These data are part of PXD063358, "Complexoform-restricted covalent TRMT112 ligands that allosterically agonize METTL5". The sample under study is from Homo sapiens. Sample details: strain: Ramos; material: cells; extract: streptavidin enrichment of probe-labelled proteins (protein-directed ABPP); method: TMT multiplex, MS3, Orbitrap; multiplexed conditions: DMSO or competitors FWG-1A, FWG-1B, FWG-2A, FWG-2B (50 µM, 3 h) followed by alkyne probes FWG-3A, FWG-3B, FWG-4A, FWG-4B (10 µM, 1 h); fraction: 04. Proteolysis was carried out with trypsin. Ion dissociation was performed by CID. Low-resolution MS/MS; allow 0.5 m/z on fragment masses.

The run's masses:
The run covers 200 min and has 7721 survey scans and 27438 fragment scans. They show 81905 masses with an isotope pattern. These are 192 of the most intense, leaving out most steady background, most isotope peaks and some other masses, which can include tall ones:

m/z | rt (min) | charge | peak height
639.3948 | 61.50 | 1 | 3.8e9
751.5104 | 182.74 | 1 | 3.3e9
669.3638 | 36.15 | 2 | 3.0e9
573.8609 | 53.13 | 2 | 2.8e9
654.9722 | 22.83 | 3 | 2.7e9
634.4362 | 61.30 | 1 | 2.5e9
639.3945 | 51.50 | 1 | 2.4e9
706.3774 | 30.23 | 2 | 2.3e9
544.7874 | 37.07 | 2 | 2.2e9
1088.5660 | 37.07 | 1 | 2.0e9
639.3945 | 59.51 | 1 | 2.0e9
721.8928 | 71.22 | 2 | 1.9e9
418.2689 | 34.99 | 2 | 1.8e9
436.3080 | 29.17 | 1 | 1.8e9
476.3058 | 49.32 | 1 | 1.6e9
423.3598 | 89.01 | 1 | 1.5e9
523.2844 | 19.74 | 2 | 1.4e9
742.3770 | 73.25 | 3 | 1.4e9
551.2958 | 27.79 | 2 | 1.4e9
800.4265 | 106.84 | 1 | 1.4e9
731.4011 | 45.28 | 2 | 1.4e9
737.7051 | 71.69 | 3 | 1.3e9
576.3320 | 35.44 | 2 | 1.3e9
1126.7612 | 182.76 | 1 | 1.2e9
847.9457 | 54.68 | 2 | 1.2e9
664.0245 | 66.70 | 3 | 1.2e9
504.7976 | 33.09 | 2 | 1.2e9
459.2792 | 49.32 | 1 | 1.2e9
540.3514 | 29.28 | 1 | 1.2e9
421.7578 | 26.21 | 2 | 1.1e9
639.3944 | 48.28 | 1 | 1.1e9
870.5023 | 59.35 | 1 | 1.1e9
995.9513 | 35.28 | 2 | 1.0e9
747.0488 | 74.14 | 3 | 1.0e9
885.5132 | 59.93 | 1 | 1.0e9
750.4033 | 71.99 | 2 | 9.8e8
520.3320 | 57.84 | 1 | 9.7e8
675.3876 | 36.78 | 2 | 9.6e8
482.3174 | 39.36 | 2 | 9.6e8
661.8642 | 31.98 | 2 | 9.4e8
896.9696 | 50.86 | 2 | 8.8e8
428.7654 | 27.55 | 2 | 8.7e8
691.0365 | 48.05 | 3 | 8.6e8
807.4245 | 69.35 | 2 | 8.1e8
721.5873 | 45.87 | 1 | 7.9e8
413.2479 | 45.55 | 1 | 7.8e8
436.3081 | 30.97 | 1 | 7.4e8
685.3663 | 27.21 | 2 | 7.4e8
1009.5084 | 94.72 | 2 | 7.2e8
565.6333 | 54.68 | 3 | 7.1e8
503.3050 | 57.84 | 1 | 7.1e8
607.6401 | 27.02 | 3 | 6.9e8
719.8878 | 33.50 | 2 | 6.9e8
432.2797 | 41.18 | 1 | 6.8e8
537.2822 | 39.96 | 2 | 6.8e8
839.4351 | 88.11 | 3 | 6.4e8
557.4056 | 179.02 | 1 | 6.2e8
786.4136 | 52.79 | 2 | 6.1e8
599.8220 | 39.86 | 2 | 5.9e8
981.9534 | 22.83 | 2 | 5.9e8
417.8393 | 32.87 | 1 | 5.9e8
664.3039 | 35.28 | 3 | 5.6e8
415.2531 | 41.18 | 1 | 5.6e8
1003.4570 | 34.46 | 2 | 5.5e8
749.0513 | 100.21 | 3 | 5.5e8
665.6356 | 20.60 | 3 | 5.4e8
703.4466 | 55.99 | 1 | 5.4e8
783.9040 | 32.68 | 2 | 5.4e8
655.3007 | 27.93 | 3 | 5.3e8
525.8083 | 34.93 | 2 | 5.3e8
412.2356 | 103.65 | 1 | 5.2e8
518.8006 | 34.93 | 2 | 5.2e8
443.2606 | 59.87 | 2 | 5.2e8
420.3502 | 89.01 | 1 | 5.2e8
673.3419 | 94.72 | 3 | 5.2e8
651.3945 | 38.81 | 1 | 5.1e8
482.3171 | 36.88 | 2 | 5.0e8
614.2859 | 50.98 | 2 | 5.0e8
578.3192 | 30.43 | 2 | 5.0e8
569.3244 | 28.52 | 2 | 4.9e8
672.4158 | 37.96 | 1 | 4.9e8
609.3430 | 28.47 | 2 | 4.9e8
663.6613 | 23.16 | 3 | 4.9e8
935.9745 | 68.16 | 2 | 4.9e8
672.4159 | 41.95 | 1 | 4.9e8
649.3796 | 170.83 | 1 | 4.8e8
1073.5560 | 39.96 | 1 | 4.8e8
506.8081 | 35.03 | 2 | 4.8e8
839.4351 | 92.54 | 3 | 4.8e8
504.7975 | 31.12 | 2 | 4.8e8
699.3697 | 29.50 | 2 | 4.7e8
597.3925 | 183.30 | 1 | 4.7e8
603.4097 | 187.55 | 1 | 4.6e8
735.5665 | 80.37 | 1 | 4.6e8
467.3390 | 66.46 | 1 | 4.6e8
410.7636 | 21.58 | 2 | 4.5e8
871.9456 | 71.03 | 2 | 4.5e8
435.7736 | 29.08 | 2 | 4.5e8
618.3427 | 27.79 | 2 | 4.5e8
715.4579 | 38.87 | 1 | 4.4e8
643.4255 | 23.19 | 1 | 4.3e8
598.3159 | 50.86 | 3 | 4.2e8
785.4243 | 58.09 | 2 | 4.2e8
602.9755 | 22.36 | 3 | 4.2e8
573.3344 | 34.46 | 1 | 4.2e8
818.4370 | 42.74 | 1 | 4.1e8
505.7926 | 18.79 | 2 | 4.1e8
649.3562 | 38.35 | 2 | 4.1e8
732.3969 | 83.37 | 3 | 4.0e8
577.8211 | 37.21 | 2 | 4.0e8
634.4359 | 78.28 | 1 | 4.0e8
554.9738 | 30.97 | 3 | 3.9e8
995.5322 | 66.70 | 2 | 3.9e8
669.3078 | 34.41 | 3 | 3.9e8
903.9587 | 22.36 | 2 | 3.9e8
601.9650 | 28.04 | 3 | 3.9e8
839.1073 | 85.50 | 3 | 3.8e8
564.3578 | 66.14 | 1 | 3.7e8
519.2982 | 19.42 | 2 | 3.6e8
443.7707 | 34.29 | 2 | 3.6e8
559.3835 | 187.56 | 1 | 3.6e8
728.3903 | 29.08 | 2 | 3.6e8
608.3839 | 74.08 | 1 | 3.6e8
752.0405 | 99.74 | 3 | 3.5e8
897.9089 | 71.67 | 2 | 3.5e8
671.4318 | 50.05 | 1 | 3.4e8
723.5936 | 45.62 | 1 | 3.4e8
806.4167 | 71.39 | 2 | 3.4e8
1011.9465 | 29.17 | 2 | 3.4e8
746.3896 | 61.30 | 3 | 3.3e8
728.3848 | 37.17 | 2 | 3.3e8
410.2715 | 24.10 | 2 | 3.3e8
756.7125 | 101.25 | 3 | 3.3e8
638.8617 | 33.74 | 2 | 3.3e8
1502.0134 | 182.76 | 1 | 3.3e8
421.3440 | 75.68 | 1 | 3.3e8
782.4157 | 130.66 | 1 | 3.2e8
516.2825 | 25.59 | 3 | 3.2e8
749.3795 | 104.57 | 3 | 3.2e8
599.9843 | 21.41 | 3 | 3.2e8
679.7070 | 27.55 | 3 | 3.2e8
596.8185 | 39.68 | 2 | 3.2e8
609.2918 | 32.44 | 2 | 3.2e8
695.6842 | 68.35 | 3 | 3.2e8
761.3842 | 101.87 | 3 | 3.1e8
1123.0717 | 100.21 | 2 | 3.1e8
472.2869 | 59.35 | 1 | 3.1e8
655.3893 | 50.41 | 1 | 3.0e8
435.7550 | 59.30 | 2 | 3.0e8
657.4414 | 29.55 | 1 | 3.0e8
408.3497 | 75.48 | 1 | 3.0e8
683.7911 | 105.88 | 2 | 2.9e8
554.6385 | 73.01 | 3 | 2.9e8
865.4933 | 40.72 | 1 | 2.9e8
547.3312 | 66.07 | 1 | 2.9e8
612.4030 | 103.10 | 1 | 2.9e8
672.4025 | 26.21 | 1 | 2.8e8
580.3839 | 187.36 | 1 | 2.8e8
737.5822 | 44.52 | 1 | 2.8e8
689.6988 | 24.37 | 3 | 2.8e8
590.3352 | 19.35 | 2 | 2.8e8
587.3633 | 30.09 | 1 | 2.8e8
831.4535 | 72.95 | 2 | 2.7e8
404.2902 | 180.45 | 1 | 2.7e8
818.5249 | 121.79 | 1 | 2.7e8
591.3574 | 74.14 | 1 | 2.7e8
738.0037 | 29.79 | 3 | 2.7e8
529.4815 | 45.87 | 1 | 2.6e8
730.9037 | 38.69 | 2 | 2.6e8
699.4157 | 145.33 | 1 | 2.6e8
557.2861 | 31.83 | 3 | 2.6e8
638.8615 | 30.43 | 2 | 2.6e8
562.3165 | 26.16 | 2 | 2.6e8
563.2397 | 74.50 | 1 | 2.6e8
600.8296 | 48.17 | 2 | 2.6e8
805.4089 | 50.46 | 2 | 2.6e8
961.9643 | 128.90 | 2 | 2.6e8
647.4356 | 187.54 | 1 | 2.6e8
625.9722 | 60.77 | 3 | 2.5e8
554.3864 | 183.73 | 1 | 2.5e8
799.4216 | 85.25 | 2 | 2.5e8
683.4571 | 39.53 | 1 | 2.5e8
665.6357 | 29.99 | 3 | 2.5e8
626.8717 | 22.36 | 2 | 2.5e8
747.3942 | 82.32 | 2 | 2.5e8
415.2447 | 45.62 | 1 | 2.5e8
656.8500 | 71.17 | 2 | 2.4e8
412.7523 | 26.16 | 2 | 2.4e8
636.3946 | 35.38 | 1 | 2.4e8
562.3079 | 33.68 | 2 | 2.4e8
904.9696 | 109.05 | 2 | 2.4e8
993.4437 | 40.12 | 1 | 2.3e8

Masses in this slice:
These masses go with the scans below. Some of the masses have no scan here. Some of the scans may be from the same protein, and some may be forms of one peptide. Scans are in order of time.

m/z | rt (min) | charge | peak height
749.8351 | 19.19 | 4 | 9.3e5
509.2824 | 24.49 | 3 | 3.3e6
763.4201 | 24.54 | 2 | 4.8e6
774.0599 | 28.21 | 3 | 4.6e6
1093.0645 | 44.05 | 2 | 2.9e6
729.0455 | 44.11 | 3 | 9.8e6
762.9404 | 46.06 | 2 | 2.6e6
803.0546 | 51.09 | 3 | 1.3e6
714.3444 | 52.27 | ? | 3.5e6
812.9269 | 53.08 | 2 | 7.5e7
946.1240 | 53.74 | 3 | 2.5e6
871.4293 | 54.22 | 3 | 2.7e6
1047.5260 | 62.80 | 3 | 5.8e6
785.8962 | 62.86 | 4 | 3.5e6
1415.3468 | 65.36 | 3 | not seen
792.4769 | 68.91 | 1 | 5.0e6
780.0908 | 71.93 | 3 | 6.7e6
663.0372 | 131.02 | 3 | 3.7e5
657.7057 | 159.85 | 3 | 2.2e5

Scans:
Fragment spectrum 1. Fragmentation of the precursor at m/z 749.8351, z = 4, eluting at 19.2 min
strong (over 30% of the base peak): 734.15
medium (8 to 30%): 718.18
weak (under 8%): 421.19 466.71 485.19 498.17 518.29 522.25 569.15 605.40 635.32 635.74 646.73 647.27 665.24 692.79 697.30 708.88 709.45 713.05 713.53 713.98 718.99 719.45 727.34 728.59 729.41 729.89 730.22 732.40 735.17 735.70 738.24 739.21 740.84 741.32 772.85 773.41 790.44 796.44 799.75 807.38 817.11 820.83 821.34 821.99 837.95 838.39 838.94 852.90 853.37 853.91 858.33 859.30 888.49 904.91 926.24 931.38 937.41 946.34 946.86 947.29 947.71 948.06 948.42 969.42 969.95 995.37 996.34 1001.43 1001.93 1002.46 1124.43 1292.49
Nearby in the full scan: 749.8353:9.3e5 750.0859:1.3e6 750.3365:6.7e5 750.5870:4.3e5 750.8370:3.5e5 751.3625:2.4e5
Fragment matches:
485.19	y3+ +M[+15.9949]YR
729.41	y5+ +ED
858.33	y6+ +E
995.37	y7+ +H
498.17	y7++
772.85	b12++
852.90	b13++ +C[+57.0215]
1001.43	b16++ +PAE
718.18	y11-H2O++ or y11-NH3++
859.30	y6+ M+1
996.34	y7+ M+1
Shortlist:
* [+304.2071]-AAASGQPRPEM[+15.9949]QC[+57.0215]PAEHEEDM[+15.9949]YR [99%]
Protein: Ubiquitin thioesterase otulin (OTULIN, Q96BN8)

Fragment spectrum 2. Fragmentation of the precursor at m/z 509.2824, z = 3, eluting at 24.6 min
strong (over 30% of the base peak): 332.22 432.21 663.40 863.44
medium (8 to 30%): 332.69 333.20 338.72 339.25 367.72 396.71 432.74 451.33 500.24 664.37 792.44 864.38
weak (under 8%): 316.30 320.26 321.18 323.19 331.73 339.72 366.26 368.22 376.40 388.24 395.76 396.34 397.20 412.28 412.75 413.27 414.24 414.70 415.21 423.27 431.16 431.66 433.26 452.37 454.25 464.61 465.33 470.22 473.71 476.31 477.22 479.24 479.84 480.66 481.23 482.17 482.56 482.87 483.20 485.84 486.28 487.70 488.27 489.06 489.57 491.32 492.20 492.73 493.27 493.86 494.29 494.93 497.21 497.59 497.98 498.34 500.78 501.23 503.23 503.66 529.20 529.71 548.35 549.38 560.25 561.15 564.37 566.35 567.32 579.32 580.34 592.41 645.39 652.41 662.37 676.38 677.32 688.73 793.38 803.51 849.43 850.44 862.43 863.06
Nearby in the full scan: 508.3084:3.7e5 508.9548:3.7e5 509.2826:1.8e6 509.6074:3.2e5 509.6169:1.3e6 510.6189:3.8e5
Fragment matches:
451.33	y1+ +K[+304.2071]
566.35	y2+ +D
367.72	y4++ +AP
592.41	b3+ +[+304.2071]-ASE
332.22	b4++ +A
792.44	b5+ +E
396.71	b5++
548.35	y2-H2O+
432.21	y5++ or b6++
663.40	y3+ or b4+
863.44	y5+ or b6+
452.37	y1+ M+1
549.38	y2-H2O+ M+1
567.32	y2+ M+1
793.38	b5+ M+1
Shortlist:
* [+304.2071]-ASEAEAPDK[+304.2071] [99%]
Protein: CDKN2A-interacting protein (CDKN2AIP, Q9NXV6)

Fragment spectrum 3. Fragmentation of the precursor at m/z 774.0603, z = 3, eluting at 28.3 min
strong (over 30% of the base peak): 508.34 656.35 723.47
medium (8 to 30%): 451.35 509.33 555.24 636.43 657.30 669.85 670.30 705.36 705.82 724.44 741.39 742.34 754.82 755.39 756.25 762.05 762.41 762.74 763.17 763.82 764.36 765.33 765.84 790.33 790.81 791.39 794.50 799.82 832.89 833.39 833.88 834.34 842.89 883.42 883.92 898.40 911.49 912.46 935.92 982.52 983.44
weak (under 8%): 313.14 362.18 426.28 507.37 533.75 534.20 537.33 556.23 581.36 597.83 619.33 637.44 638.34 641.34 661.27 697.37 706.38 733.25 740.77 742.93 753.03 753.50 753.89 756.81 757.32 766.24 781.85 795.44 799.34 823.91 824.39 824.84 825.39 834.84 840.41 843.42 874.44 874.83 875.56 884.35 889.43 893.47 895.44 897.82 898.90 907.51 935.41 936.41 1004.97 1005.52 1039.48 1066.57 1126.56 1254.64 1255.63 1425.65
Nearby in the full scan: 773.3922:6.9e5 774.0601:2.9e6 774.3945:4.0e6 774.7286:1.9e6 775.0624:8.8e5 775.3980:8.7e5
Fragment matches:
451.35	y1+ +K[+304.2071]
508.34	y2+ +G
636.43	y3+ +Q
723.47	y4+ +S
794.50	y5+ +A
1066.57	y8+ +GNT
597.83	y9++ +Q
641.34	y10++ +S
670.30	y11++ +G
705.82	y12++ +A
741.39	y13++ +A
832.89	y15++ +PS
883.92	y16++ +T
313.14	b4+
426.28	b5+ +L
555.24	b6+ +E
753.50	b8+ +TP
840.41	b9+ +S
911.49	b10+ +A
982.52	b11+ +A
1039.48	b12+ +G
1126.56	b13+ +S
1254.64	b14+ +Q
1425.65	b16+ +GN
799.82	b18++ +TA
842.89	b19++ +S
935.92	b21++ +QG
537.33	b6-H2O+
638.34	b7-H2O+
893.47	b10-H2O+
656.35	b7+ or b15++
509.33	y2+ M+1
556.23	b6+ M+1
637.44	y3+ M+1
724.44	y4+ M+1
795.44	y5+ M+1
912.46	b10+ M+1
983.44	b11+ M+1
1255.63	b14+ M+1
Shortlist:
* SPGALETPSAAGSQGNTASQGK[+304.2071] [99%]
Protein: PALM2-AKAP2 fusion protein (PALM2AKAP2, Q9Y2D5)

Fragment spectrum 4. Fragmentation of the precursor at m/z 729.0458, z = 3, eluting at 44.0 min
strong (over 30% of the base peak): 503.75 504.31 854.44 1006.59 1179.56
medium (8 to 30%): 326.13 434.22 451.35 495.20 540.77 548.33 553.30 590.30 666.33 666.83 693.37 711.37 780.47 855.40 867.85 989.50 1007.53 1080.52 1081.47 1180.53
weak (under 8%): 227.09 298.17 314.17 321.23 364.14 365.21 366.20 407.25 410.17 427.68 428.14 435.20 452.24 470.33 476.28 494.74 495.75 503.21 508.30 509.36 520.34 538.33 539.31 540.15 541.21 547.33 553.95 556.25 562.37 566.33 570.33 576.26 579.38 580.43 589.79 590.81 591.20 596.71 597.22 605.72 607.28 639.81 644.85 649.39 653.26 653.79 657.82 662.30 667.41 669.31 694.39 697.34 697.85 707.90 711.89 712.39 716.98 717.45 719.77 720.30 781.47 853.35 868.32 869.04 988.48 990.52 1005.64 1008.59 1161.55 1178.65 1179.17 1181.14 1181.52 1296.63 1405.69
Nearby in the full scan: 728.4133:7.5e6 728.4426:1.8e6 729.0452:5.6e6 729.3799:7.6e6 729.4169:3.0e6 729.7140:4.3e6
Fragment matches:
451.35	y1+ +K[+304.2071]
579.38	y2+ +Q
693.37	y3+ +N
780.47	y4+ +S
1006.59	y6+ +PE
503.75	y6++
553.30	y7++ +V
666.33	y9++ +PE
434.22	b1+ +[+304.2071]-E
854.44	b4+ +YQE
1080.52	b6+ +PE
540.77	b6++
1179.56	b7+ +V
590.30	b7++
1405.69	b9+ +PE
989.50	y6-NH3+
697.34	a3+
495.20	y6-NH3++ or y6-H2O++
452.24	y1+ M+1
580.43	y2+ M+1
781.47	y4+ M+1
855.40	b4+ M+1
990.52	y6-NH3+ M+1
1007.53	y6+ M+1
1081.47	b6+ M+1
1180.53	b7+ M+1
Shortlist:
* [+304.2071]-EYQEPEVPESNQK[+304.2071] [99%]
Protein: Dual specificity protein kinase TTK (TTK, P33981)

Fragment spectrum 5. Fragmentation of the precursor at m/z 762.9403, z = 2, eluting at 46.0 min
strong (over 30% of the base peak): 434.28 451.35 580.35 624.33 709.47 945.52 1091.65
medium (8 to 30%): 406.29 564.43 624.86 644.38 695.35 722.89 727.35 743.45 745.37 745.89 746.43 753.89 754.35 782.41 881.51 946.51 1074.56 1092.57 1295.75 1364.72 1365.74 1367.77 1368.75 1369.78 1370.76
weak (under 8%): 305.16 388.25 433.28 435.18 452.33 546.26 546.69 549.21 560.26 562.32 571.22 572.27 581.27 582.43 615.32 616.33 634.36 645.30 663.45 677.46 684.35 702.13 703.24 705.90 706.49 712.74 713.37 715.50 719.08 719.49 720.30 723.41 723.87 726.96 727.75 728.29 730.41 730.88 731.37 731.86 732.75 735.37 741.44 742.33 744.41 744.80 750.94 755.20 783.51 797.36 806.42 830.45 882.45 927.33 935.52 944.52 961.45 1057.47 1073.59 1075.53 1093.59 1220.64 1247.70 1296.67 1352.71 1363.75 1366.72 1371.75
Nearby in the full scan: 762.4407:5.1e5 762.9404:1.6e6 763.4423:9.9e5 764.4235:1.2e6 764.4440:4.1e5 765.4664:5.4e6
Fragment matches:
451.35	y1+ +K[+304.2071]
580.35	y2+ +E
695.35	y3+ +D
782.41	y4+ +S
881.51	y5+ +V
1091.65	y7+ +PL
434.28	b1+ +[+304.2071]-E
644.38	b3+ +PL
743.45	b4+ +V
830.45	b5+ +S
945.52	b6+ +D
1074.56	b7+ +E
433.28	y1-H2O+
562.32	y2-H2O+
677.46	y3-H2O+
1073.59	y7-H2O+
406.29	a1+
616.33	a3+
715.50	a4+
753.89	parent-H2O++
435.18	b1+ M+1
452.33	y1+ M+1
581.27	y2+ M+1
645.30	b3+ M+1
744.41	b4+ M+1
783.51	y4+ M+1
882.45	y5+ M+1
946.51	b6+ M+1
1075.53	b7+ M+1
1092.57	y7+ M+1
Shortlist:
* [+304.2071]-EPLVSDEK[+304.2071] [99%]
Protein: Dual specificity protein kinase TTK (TTK, P33981)

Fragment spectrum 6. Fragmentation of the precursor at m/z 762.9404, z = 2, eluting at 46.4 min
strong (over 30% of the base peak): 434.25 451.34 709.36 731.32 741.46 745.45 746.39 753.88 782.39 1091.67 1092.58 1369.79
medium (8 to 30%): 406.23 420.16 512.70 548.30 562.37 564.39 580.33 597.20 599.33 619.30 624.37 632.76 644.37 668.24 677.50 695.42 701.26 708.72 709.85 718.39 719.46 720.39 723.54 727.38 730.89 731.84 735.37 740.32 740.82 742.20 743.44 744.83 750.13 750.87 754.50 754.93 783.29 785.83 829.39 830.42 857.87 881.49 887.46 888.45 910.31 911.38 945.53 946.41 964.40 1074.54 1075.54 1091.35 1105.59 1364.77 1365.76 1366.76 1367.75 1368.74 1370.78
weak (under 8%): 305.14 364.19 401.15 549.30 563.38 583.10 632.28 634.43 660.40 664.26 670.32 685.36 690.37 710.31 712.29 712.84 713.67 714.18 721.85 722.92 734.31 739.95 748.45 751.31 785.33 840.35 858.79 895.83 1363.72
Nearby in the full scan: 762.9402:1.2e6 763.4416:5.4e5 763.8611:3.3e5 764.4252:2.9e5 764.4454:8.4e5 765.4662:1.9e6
The same precursor as scan 5 and at about the same time. Recurring here: scan 5's b6+, b7+, y1+, y2+, y3+, y4+, y5+ and y7+.
Fragment matches:
451.34	y1+ +K[+304.2071]
580.33	y2+ +E
695.42	y3+ +D
782.39	y4+ +S
881.49	y5+ +V
1091.67	y7+ +PL
434.25	b1+ +[+304.2071]-E
644.37	b3+ +PL
743.44	b4+ +V
830.42	b5+ +S
945.53	b6+ +D
1074.54	b7+ +E
562.37	y2-H2O+
406.23	a1+
753.88	parent-H2O++
783.29	y4+ M+1
946.41	b6+ M+1
1092.58	y7+ M+1
Shortlist:
* [+304.2071]-EPLVSDEK[+304.2071] [99%]
Protein: Dual specificity protein kinase TTK (TTK, P33981)

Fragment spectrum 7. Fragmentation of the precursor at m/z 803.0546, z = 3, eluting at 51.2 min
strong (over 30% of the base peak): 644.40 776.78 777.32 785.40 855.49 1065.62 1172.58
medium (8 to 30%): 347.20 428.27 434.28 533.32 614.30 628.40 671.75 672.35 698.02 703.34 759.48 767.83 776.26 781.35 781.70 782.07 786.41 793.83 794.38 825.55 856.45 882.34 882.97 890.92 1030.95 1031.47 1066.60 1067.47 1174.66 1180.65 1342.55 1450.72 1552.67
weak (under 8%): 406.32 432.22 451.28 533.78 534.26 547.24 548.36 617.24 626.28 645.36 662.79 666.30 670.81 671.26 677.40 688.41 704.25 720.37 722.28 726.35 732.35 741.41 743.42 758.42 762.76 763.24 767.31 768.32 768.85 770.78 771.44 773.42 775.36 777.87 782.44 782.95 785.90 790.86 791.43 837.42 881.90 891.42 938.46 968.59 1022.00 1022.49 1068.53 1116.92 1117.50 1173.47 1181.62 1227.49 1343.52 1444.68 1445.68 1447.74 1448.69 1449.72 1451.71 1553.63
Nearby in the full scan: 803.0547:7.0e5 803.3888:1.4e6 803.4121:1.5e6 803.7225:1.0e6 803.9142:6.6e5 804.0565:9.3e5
Fragment matches:
347.20	y3+ +TAR
644.40	y6+ +PSL
758.42	y7+ +N
855.49	y8+ +P
428.27	y8++
968.59	y9+ +L
1065.62	y10+ +P
533.32	y10++
1180.65	y11+ +D
670.81	y12++ +C[+57.0215]
785.40	y14++ +TE
548.36	b2+ +DK[+304.2071]
677.40	b3+ +E
837.42	b4+ +C[+57.0215]
938.46	b5+ +T
1227.49	b7+ +EC[+57.0215]
614.30	b7++
1342.55	b8+ +D
671.75	b8++
720.37	b9++ +P
1552.67	b10+ +L
776.78	b10++
825.55	b11++ +P
882.34	b12++ +N
1031.47	b15++ +PSL
741.41	y7-NH3+
767.83	b10-H2O++
645.36	y6+ M+1
856.45	y8+ M+1
1066.60	y10+ M+1
1181.62	y11+ M+1
1343.52	b8+ M+1
1553.63	b10+ M+1
Shortlist:
* DK[+304.2071]EC[+57.0215]TEC[+57.0215]DPLPNPSLTAR [98%]
Protein: CD27 antigen (CD27, P26842)

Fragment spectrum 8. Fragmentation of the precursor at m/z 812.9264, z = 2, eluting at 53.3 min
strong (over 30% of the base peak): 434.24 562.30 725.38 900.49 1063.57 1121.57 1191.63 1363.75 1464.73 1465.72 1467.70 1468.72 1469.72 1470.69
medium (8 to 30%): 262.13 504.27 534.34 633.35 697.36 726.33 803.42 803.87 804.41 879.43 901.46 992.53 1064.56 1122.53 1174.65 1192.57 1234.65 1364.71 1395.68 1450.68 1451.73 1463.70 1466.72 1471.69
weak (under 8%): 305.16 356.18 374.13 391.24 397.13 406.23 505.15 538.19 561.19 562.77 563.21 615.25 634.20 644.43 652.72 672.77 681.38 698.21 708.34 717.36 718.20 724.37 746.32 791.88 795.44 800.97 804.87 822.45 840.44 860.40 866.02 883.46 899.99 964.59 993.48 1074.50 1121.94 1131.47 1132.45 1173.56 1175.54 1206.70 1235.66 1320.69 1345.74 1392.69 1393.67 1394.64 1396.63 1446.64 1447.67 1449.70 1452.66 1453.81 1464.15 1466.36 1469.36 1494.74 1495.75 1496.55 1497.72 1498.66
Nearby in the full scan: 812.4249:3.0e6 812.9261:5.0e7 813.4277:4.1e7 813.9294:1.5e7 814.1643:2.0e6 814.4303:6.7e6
Fragment matches:
262.13	y2+ +SR
391.24	y3+ +E
504.27	y4+ +I
633.35	y5+ +E
746.32	y6+ +I
803.42	y7+ +G
900.49	y8+ +P
1063.57	y9+ +Y
1191.63	y10+ +Q
434.24	b1+ +[+304.2071]-E
562.30	b2+ +Q
725.38	b3+ +Y
822.45	b4+ +P
879.43	b5+ +G
992.53	b6+ +I
1121.57	b7+ +E
1234.65	b8+ +I
1363.75	b9+ +E
1450.68	b10+ +S
374.13	y3-NH3+
615.25	y5-H2O+
883.46	y8-NH3+
1173.56	y10-H2O+
1174.65	y10-NH3+
708.34	b3-NH3+
1345.74	b9-H2O+
406.23	a1+
534.34	a2+
697.36	a3+
964.59	a6+
1206.70	a8+
803.87	parent-H2O++
505.15	y4+ M+1
634.20	y5+ M+1
726.33	b3+ M+1
901.46	y8+ M+1
993.48	b6+ M+1
1064.56	y9+ M+1
1175.54	y10-NH3+ M+1
1192.57	y10+ M+1
1235.66	b8+ M+1
1364.71	b9+ M+1
1451.73	b10+ M+1
Shortlist:
* [+304.2071]-EQYPGIEIESR [99%]
Protein: Migration and invasion enhancer 1 (MIEN1, Q9BRT3)

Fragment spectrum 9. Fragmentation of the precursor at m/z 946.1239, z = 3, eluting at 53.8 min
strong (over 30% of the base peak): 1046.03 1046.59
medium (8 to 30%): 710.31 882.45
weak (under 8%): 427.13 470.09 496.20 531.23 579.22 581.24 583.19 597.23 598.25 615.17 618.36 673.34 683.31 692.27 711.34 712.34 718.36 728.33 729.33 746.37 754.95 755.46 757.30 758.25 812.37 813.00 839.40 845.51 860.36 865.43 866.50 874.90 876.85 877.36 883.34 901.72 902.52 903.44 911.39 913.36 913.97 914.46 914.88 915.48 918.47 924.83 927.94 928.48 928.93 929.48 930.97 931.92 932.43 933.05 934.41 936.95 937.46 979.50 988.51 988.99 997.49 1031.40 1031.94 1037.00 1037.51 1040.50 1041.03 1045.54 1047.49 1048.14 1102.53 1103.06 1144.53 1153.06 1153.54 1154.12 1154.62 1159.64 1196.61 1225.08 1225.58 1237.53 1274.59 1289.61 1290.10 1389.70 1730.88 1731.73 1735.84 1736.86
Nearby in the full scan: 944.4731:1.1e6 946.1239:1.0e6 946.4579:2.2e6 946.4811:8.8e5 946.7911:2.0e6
Fragment matches:
531.23	y5+
757.30	y7+ +PE
754.95	y10++ +YRK[+304.2071]
812.37	y11++ +D
876.85	y12++ +E
1046.03	y15++ +PIQ
1102.53	y16++ +I
1153.06	y17++ +T
1225.08	y19++ +GS
903.44	y21+++ +EE
1040.50	b15++
988.51	y14-H2O++
427.13	b4-H2O+
728.33	b7-H2O+
928.48	a9+
729.33	b7-H2O+ M+1
758.25	y7+ M+1
Shortlist:
* EEEGSTIPIQEDYRK[+304.2071]PEPAC[+57.0215]SP [99%]
Protein: CD27 antigen (CD27, P26842)

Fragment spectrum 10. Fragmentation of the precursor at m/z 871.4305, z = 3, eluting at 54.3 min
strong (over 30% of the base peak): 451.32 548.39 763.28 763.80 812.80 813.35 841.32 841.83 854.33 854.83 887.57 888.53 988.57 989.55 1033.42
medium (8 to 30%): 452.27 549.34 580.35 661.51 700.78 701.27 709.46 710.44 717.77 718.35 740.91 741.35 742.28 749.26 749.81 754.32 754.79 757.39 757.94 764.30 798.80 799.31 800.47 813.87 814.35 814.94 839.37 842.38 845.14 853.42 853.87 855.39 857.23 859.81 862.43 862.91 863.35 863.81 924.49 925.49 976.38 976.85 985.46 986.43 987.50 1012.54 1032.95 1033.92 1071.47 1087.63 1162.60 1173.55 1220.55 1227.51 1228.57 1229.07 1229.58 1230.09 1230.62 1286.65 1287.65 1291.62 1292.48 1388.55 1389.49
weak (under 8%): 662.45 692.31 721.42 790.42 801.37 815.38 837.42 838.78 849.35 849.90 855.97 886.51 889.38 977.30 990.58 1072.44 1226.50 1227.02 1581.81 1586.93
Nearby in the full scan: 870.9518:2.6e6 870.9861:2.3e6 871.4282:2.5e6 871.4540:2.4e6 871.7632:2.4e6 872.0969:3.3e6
Fragment matches:
451.32	y1+ +K[+304.2071]
548.39	y2+ +P
661.51	y3+ +L
790.42	y4+ +E
887.57	y5+ +P
988.57	y6+ +T
1087.63	y7+ +V
757.39	y10++ +EC[+57.0215]H
741.35	b4+
985.46	b6+ +ED
1228.57	b8+ +NE
1388.55	b9+ +C[+57.0215]
763.28	b10++ +H
812.80	b11++ +V
863.35	b12++ +T
976.38	b14++ +PE
1033.42	b15++ +L
754.32	b10-H2O++
1071.47	a7+
854.83	b12-H2O++ or b12-NH3++
452.27	y1+ M+1
549.34	y2+ M+1
662.45	y3+ M+1
888.53	y5+ M+1
986.43	b6+ M+1
989.55	y6+ M+1
1389.49	b9+ M+1
Shortlist:
* [+304.2071]-SGYEEDNEC[+57.0215]HVTPELPK[+304.2071] [99%]
Protein: A-kinase anchor protein 11 (AKAP11, Q9UKA4)

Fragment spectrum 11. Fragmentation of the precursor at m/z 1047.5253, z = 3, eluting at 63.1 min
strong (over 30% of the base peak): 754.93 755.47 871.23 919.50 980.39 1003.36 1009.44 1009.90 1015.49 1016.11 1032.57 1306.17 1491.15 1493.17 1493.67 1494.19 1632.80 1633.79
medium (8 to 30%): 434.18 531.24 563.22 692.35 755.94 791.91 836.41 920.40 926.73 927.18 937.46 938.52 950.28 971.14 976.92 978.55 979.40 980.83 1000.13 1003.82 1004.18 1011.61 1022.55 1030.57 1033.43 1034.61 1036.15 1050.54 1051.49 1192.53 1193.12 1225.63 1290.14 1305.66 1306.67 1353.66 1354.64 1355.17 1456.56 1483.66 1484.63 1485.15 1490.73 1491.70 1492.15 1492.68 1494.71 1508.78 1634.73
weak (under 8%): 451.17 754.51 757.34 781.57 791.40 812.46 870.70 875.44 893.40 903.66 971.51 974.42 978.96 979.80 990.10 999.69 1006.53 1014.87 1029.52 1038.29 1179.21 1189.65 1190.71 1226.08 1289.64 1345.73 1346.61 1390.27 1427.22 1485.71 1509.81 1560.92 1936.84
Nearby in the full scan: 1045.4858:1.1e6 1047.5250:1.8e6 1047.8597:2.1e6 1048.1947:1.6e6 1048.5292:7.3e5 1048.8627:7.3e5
Relative to scan 9, the neutral mass is about 304.20 Da heavier. Recurring here: scan 9's y5+, y7+, y10++ and y11++.
Fragment matches:
531.24	y5+
757.34	y7+ +PE
1189.65	y8+ +K[+304.2071]
1508.78	y10+ +YR
754.93	y10++
812.46	y11++ +D
1290.14	y20++
563.22	b2+ +[+304.2071]-EE
692.35	b3+ +E
836.41	b5+ +GS
937.46	b6+ +T
1050.54	b7+ +I
1632.80	b12+
976.92	b14++ +YR
1193.12	b15++ +K[+304.2071]
1306.17	b17++ +PE
871.23	b17+++
927.18	b19+++ +PA
980.39	b20+++ +C[+57.0215]
1009.44	b21+++ +S
1490.73	y10-H2O+
1491.70	y10-NH3+
919.50	b6-H2O+
1032.57	b7-H2O+
1022.55	a7+
434.18	y4+ or b1+
920.40	b6-H2O+ M+1
938.52	b6+ M+1
1033.43	b7-H2O+ M+1
1051.49	b7+ M+1
1509.81	y10+ M+1
1633.79	b12+ M+1
Shortlist:
* [+304.2071]-EEEGSTIPIQEDYRK[+304.2071]PEPAC[+57.0215]SP [99%]
Protein: CD27 antigen (CD27, P26842)

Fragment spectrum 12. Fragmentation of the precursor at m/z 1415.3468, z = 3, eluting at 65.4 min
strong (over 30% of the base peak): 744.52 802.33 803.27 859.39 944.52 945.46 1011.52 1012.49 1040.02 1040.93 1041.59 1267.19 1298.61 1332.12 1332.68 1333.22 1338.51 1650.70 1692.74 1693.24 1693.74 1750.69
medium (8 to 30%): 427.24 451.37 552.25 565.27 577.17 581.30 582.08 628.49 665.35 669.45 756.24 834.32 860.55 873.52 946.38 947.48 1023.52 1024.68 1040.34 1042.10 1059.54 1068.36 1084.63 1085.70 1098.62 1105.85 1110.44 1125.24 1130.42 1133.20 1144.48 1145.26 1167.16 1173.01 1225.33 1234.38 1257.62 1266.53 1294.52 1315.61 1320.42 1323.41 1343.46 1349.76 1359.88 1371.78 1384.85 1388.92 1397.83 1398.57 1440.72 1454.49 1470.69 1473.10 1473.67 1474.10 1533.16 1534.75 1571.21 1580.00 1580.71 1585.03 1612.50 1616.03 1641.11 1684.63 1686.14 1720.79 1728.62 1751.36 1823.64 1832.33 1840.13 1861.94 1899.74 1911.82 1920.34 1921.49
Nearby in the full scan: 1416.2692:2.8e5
Fragment matches:
802.33	y8+
873.52	y9+ +A
944.52	y10+ +A
1059.54	y11+ +D
1130.42	y12+ +A
1298.61	y14+ +PA
1144.48	y22++
1173.01	y23++ +G
1266.53	y25++ +GE
1580.71	y31++
1616.03	y32++ +A
1693.24	y34++ +GP
1750.69	y35++ +D
1920.34	y39++
859.39	b6+
1084.63	b9+ +GPA
1454.49	b13+
1473.10	b26++
1650.70	b30++
1686.14	b31++ +A
744.52	b5+ or y21+++
860.55	b6+ M+1
945.46	y10+ M+1
Shortlist:
* [+304.2071]-VGPADDGPAPSGEEEGEGGGEAGGK[+304.2071]EPAADAAPGPSAAFR via the M+1 peak [90%]
Protein: General transcription factor 3C polypeptide 4 (GTF3C4, Q9UKN8)

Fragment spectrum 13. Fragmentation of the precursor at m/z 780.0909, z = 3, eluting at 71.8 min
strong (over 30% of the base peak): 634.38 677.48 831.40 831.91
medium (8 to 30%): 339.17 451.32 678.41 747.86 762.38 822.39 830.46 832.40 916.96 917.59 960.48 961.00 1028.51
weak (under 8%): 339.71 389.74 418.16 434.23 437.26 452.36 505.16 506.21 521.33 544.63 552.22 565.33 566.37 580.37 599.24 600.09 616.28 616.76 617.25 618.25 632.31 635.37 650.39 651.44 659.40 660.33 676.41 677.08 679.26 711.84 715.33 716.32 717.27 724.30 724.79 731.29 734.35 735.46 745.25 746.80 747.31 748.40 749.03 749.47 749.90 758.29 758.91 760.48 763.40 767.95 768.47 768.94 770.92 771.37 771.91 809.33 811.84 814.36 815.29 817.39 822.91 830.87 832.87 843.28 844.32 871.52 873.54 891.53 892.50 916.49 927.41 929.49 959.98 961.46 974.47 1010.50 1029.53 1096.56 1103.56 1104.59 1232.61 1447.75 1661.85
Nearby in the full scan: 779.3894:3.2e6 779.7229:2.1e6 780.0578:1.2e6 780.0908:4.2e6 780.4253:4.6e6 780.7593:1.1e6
Fragment matches:
451.32	y1+ +K[+304.2071]
580.37	y2+ +E
677.48	y3+ +P
339.17	y3++
891.53	y5+ +LT
434.23	b1+ +[+304.2071]-E
521.33	b2+ +S
634.38	b3+ +L
830.46	b5+ +PV
917.59	b6+ +S
974.47	b7+ +G
1103.56	b8+ +E
1232.61	b9+ +E
1447.75	b11+ +SQ
1661.85	b13+ +LT
831.40	b13++
659.40	y3-H2O+
760.48	y4-H2O+
873.54	y5-H2O+
822.39	b13-H2O++
452.36	y1+ M+1
635.37	b3+ M+1
678.41	y3+ M+1
892.50	y5+ M+1
1104.59	b8+ M+1
Shortlist:
* [+304.2071]-ESLPVSGEESQLTPEK[+304.2071] [99%]
Protein: A-kinase anchor protein 11 (AKAP11, Q9UKA4)

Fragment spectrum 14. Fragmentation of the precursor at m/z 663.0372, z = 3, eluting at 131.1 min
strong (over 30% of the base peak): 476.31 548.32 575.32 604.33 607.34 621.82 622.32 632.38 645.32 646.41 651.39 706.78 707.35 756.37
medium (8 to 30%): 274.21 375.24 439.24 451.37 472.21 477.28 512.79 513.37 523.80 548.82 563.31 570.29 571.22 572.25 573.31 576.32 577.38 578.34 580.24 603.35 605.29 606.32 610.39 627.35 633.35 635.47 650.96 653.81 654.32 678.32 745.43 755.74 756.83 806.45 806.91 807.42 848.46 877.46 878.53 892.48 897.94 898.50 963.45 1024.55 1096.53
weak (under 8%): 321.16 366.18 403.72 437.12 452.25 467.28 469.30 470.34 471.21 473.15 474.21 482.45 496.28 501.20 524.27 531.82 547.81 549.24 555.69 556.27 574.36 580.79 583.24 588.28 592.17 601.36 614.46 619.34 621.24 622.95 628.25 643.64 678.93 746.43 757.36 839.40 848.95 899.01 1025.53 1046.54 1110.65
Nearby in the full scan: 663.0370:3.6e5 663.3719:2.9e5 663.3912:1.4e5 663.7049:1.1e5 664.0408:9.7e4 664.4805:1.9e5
Fragment matches:
274.21	y2+ +VR
375.24	y3+ +T
476.31	y4+ +T
575.32	y5+ +V
632.38	y6+ +G
745.43	y7+ +L
892.48	y8+ +M[+15.9949]
963.45	y9+ +A
482.45	y9++
1110.65	y10+ +F
610.39	b3+ +[+304.2071]-GFT
806.45	b5+ +PV
877.46	b6+ +A
1024.55	b7+ +F
548.32	b8++ +A
621.82	b9++ +M[+15.9949]
678.32	b10++ +L
706.78	b11++ +G
756.37	b12++ +V
807.42	b13++ +T
614.46	y6-H2O+
848.46	b14-H2O++
477.28	y4+ M+1
633.35	y6+ M+1
746.43	y7+ M+1
878.53	b6+ M+1
1025.53	b7+ M+1
Shortlist:
* [+304.2071]-GFTPVAFAM[+15.9949]LGVTTVR [99%]
Protein: Rhomboid domain-containing protein 2 (RHBDD2, Q6NTF9)

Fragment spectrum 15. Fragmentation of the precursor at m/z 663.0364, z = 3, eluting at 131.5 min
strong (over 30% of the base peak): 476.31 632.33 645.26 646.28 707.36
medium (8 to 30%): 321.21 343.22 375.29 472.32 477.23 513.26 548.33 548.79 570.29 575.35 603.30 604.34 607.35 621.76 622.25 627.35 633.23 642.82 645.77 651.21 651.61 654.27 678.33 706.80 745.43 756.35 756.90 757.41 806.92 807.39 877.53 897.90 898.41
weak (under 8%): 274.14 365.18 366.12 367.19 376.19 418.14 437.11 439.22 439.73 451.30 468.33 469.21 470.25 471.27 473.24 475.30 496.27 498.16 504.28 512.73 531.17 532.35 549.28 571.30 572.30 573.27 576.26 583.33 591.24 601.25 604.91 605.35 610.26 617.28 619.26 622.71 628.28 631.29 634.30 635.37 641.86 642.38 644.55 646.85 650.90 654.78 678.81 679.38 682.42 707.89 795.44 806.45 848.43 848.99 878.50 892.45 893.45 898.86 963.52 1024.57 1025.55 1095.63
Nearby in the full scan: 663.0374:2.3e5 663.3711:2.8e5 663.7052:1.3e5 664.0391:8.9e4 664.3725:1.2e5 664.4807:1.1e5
Same precursor as scan 14 and at about the same time. Shared peaks include scan 14's y2+, y3+, y4+, y5+, y6+, y7+, y8+ and y9+.
Fragment matches:
274.14	y2+ +VR
375.29	y3+ +T
476.31	y4+ +T
575.35	y5+ +V
632.33	y6+ +G
745.43	y7+ +L
892.45	y8+ +M[+15.9949]
963.52	y9+ +A
610.26	b3+ +[+304.2071]-GFT
806.45	b5+ +PV
877.53	b6+ +A
1024.57	b7+ +F
1095.63	b8+ +A
548.33	b8++
621.76	b9++ +M[+15.9949]
678.33	b10++ +L
706.80	b11++ +G
756.90	b12++ +V
806.92	b13++ +T
376.19	y3+ M+1
477.23	y4+ M+1
576.26	y5+ M+1
633.23	y6+ M+1
878.50	b6+ M+1
893.45	y8+ M+1
Shortlist:
* [+304.2071]-GFTPVAFAM[+15.9949]LGVTTVR [99%]
Protein: Rhomboid domain-containing protein 2 (RHBDD2, Q6NTF9)

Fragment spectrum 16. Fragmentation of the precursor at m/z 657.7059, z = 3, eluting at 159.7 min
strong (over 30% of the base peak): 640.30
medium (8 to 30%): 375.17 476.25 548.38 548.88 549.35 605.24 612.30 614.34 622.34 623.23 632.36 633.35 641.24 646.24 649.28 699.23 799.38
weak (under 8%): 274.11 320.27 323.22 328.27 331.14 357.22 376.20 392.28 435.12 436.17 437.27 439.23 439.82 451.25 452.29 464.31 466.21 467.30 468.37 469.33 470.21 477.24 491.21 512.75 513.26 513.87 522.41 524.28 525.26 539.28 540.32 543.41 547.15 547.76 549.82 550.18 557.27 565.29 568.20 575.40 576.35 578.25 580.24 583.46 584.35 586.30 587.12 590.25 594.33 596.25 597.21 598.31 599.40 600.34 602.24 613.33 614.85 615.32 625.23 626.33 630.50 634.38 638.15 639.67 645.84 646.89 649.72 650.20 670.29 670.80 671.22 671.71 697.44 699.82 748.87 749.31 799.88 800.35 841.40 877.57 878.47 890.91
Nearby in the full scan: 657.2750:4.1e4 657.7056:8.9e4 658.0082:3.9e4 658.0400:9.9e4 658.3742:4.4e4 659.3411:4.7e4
Compared with scan 15, this peptide measures about 15.99 Da lighter. The peaks in common include that scan's b6+, y2+, y3+, y4+, y5+ and y6+. Shifted by that mass, divided by the ion's charge: that scan's b11++ to 699.23, b13++ to 799.38.
Fragment matches:
274.11	y2+ +VR
375.17	y3+ +T
476.25	y4+ +T
575.40	y5+ +V
632.36	y6+ +G
877.57	b6+
699.23	b11++
799.38	b13++ +VT
Shortlist:
* [+304.2071]-GFTPVAFAMLGVTTVR [90%]
Protein: Rhomboid domain-containing protein 2 (RHBDD2, Q6NTF9)

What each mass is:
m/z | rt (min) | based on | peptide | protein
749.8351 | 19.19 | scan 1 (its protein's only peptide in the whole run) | [+304.2071]-AAASGQPRPEM[+15.9949]QC[+57.0215]PAEHEEDM[+15.9949]YR | OTULIN (rests on one peptide)
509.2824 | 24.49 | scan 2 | [+304.2071]-ASEAEAPDK[+304.2071] | CDKN2AIP
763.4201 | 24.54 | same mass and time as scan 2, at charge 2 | [+304.2071]-ASEAEAPDK[+304.2071] | CDKN2AIP
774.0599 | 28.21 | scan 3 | SPGALETPSAAGSQGNTASQGK[+304.2071] | PALM2AKAP2
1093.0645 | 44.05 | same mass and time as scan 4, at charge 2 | [+304.2071]-EYQEPEVPESNQK[+304.2071] | TTK
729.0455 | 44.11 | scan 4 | [+304.2071]-EYQEPEVPESNQK[+304.2071] | TTK
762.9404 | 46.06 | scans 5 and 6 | [+304.2071]-EPLVSDEK[+304.2071] | TTK
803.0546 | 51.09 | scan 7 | DK[+304.2071]EC[+57.0215]TEC[+57.0215]DPLPNPSLTAR | CD27
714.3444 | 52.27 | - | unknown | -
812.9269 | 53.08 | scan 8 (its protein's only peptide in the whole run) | [+304.2071]-EQYPGIEIESR | MIEN1 (rests on one peptide)
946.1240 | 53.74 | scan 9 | EEEGSTIPIQEDYRK[+304.2071]PEPAC[+57.0215]SP | CD27
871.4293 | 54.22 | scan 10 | [+304.2071]-SGYEEDNEC[+57.0215]HVTPELPK[+304.2071] | AKAP11
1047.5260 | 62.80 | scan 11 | [+304.2071]-EEEGSTIPIQEDYRK[+304.2071]PEPAC[+57.0215]SP | CD27
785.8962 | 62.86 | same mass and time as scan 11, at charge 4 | [+304.2071]-EEEGSTIPIQEDYRK[+304.2071]PEPAC[+57.0215]SP | CD27
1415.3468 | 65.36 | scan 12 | [+304.2071]-VGPADDGPAPSGEEEGEGGGEAGGK[+304.2071]EPAADAAPGPSAAFR via the M+1 peak | GTF3C4
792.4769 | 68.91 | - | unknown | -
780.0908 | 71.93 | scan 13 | [+304.2071]-ESLPVSGEESQLTPEK[+304.2071] | AKAP11
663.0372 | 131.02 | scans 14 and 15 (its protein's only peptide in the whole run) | [+304.2071]-GFTPVAFAM[+15.9949]LGVTTVR | RHBDD2 (rests on one peptide)
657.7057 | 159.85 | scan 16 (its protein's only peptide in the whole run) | [+304.2071]-GFTPVAFAMLGVTTVR | RHBDD2 (rests on one peptide)

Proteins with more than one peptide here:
- Scans 4, 5 and 6: 2 peptides of Dual specificity protein kinase TTK (TTK, P33981). These scans cover residues 337-344 and 373-385 of its 857 residues.
- Scans 7, 9 and 11: 2 peptides of CD27 antigen (CD27, P26842). These scans cover residues 114-131 and 239-260 of its 260 residues.
- Scans 10 and 13: 2 peptides of A-kinase anchor protein 11 (AKAP11, Q9UKA4). These scans cover residues 969-984 and 1493-1509 of its 1901 residues.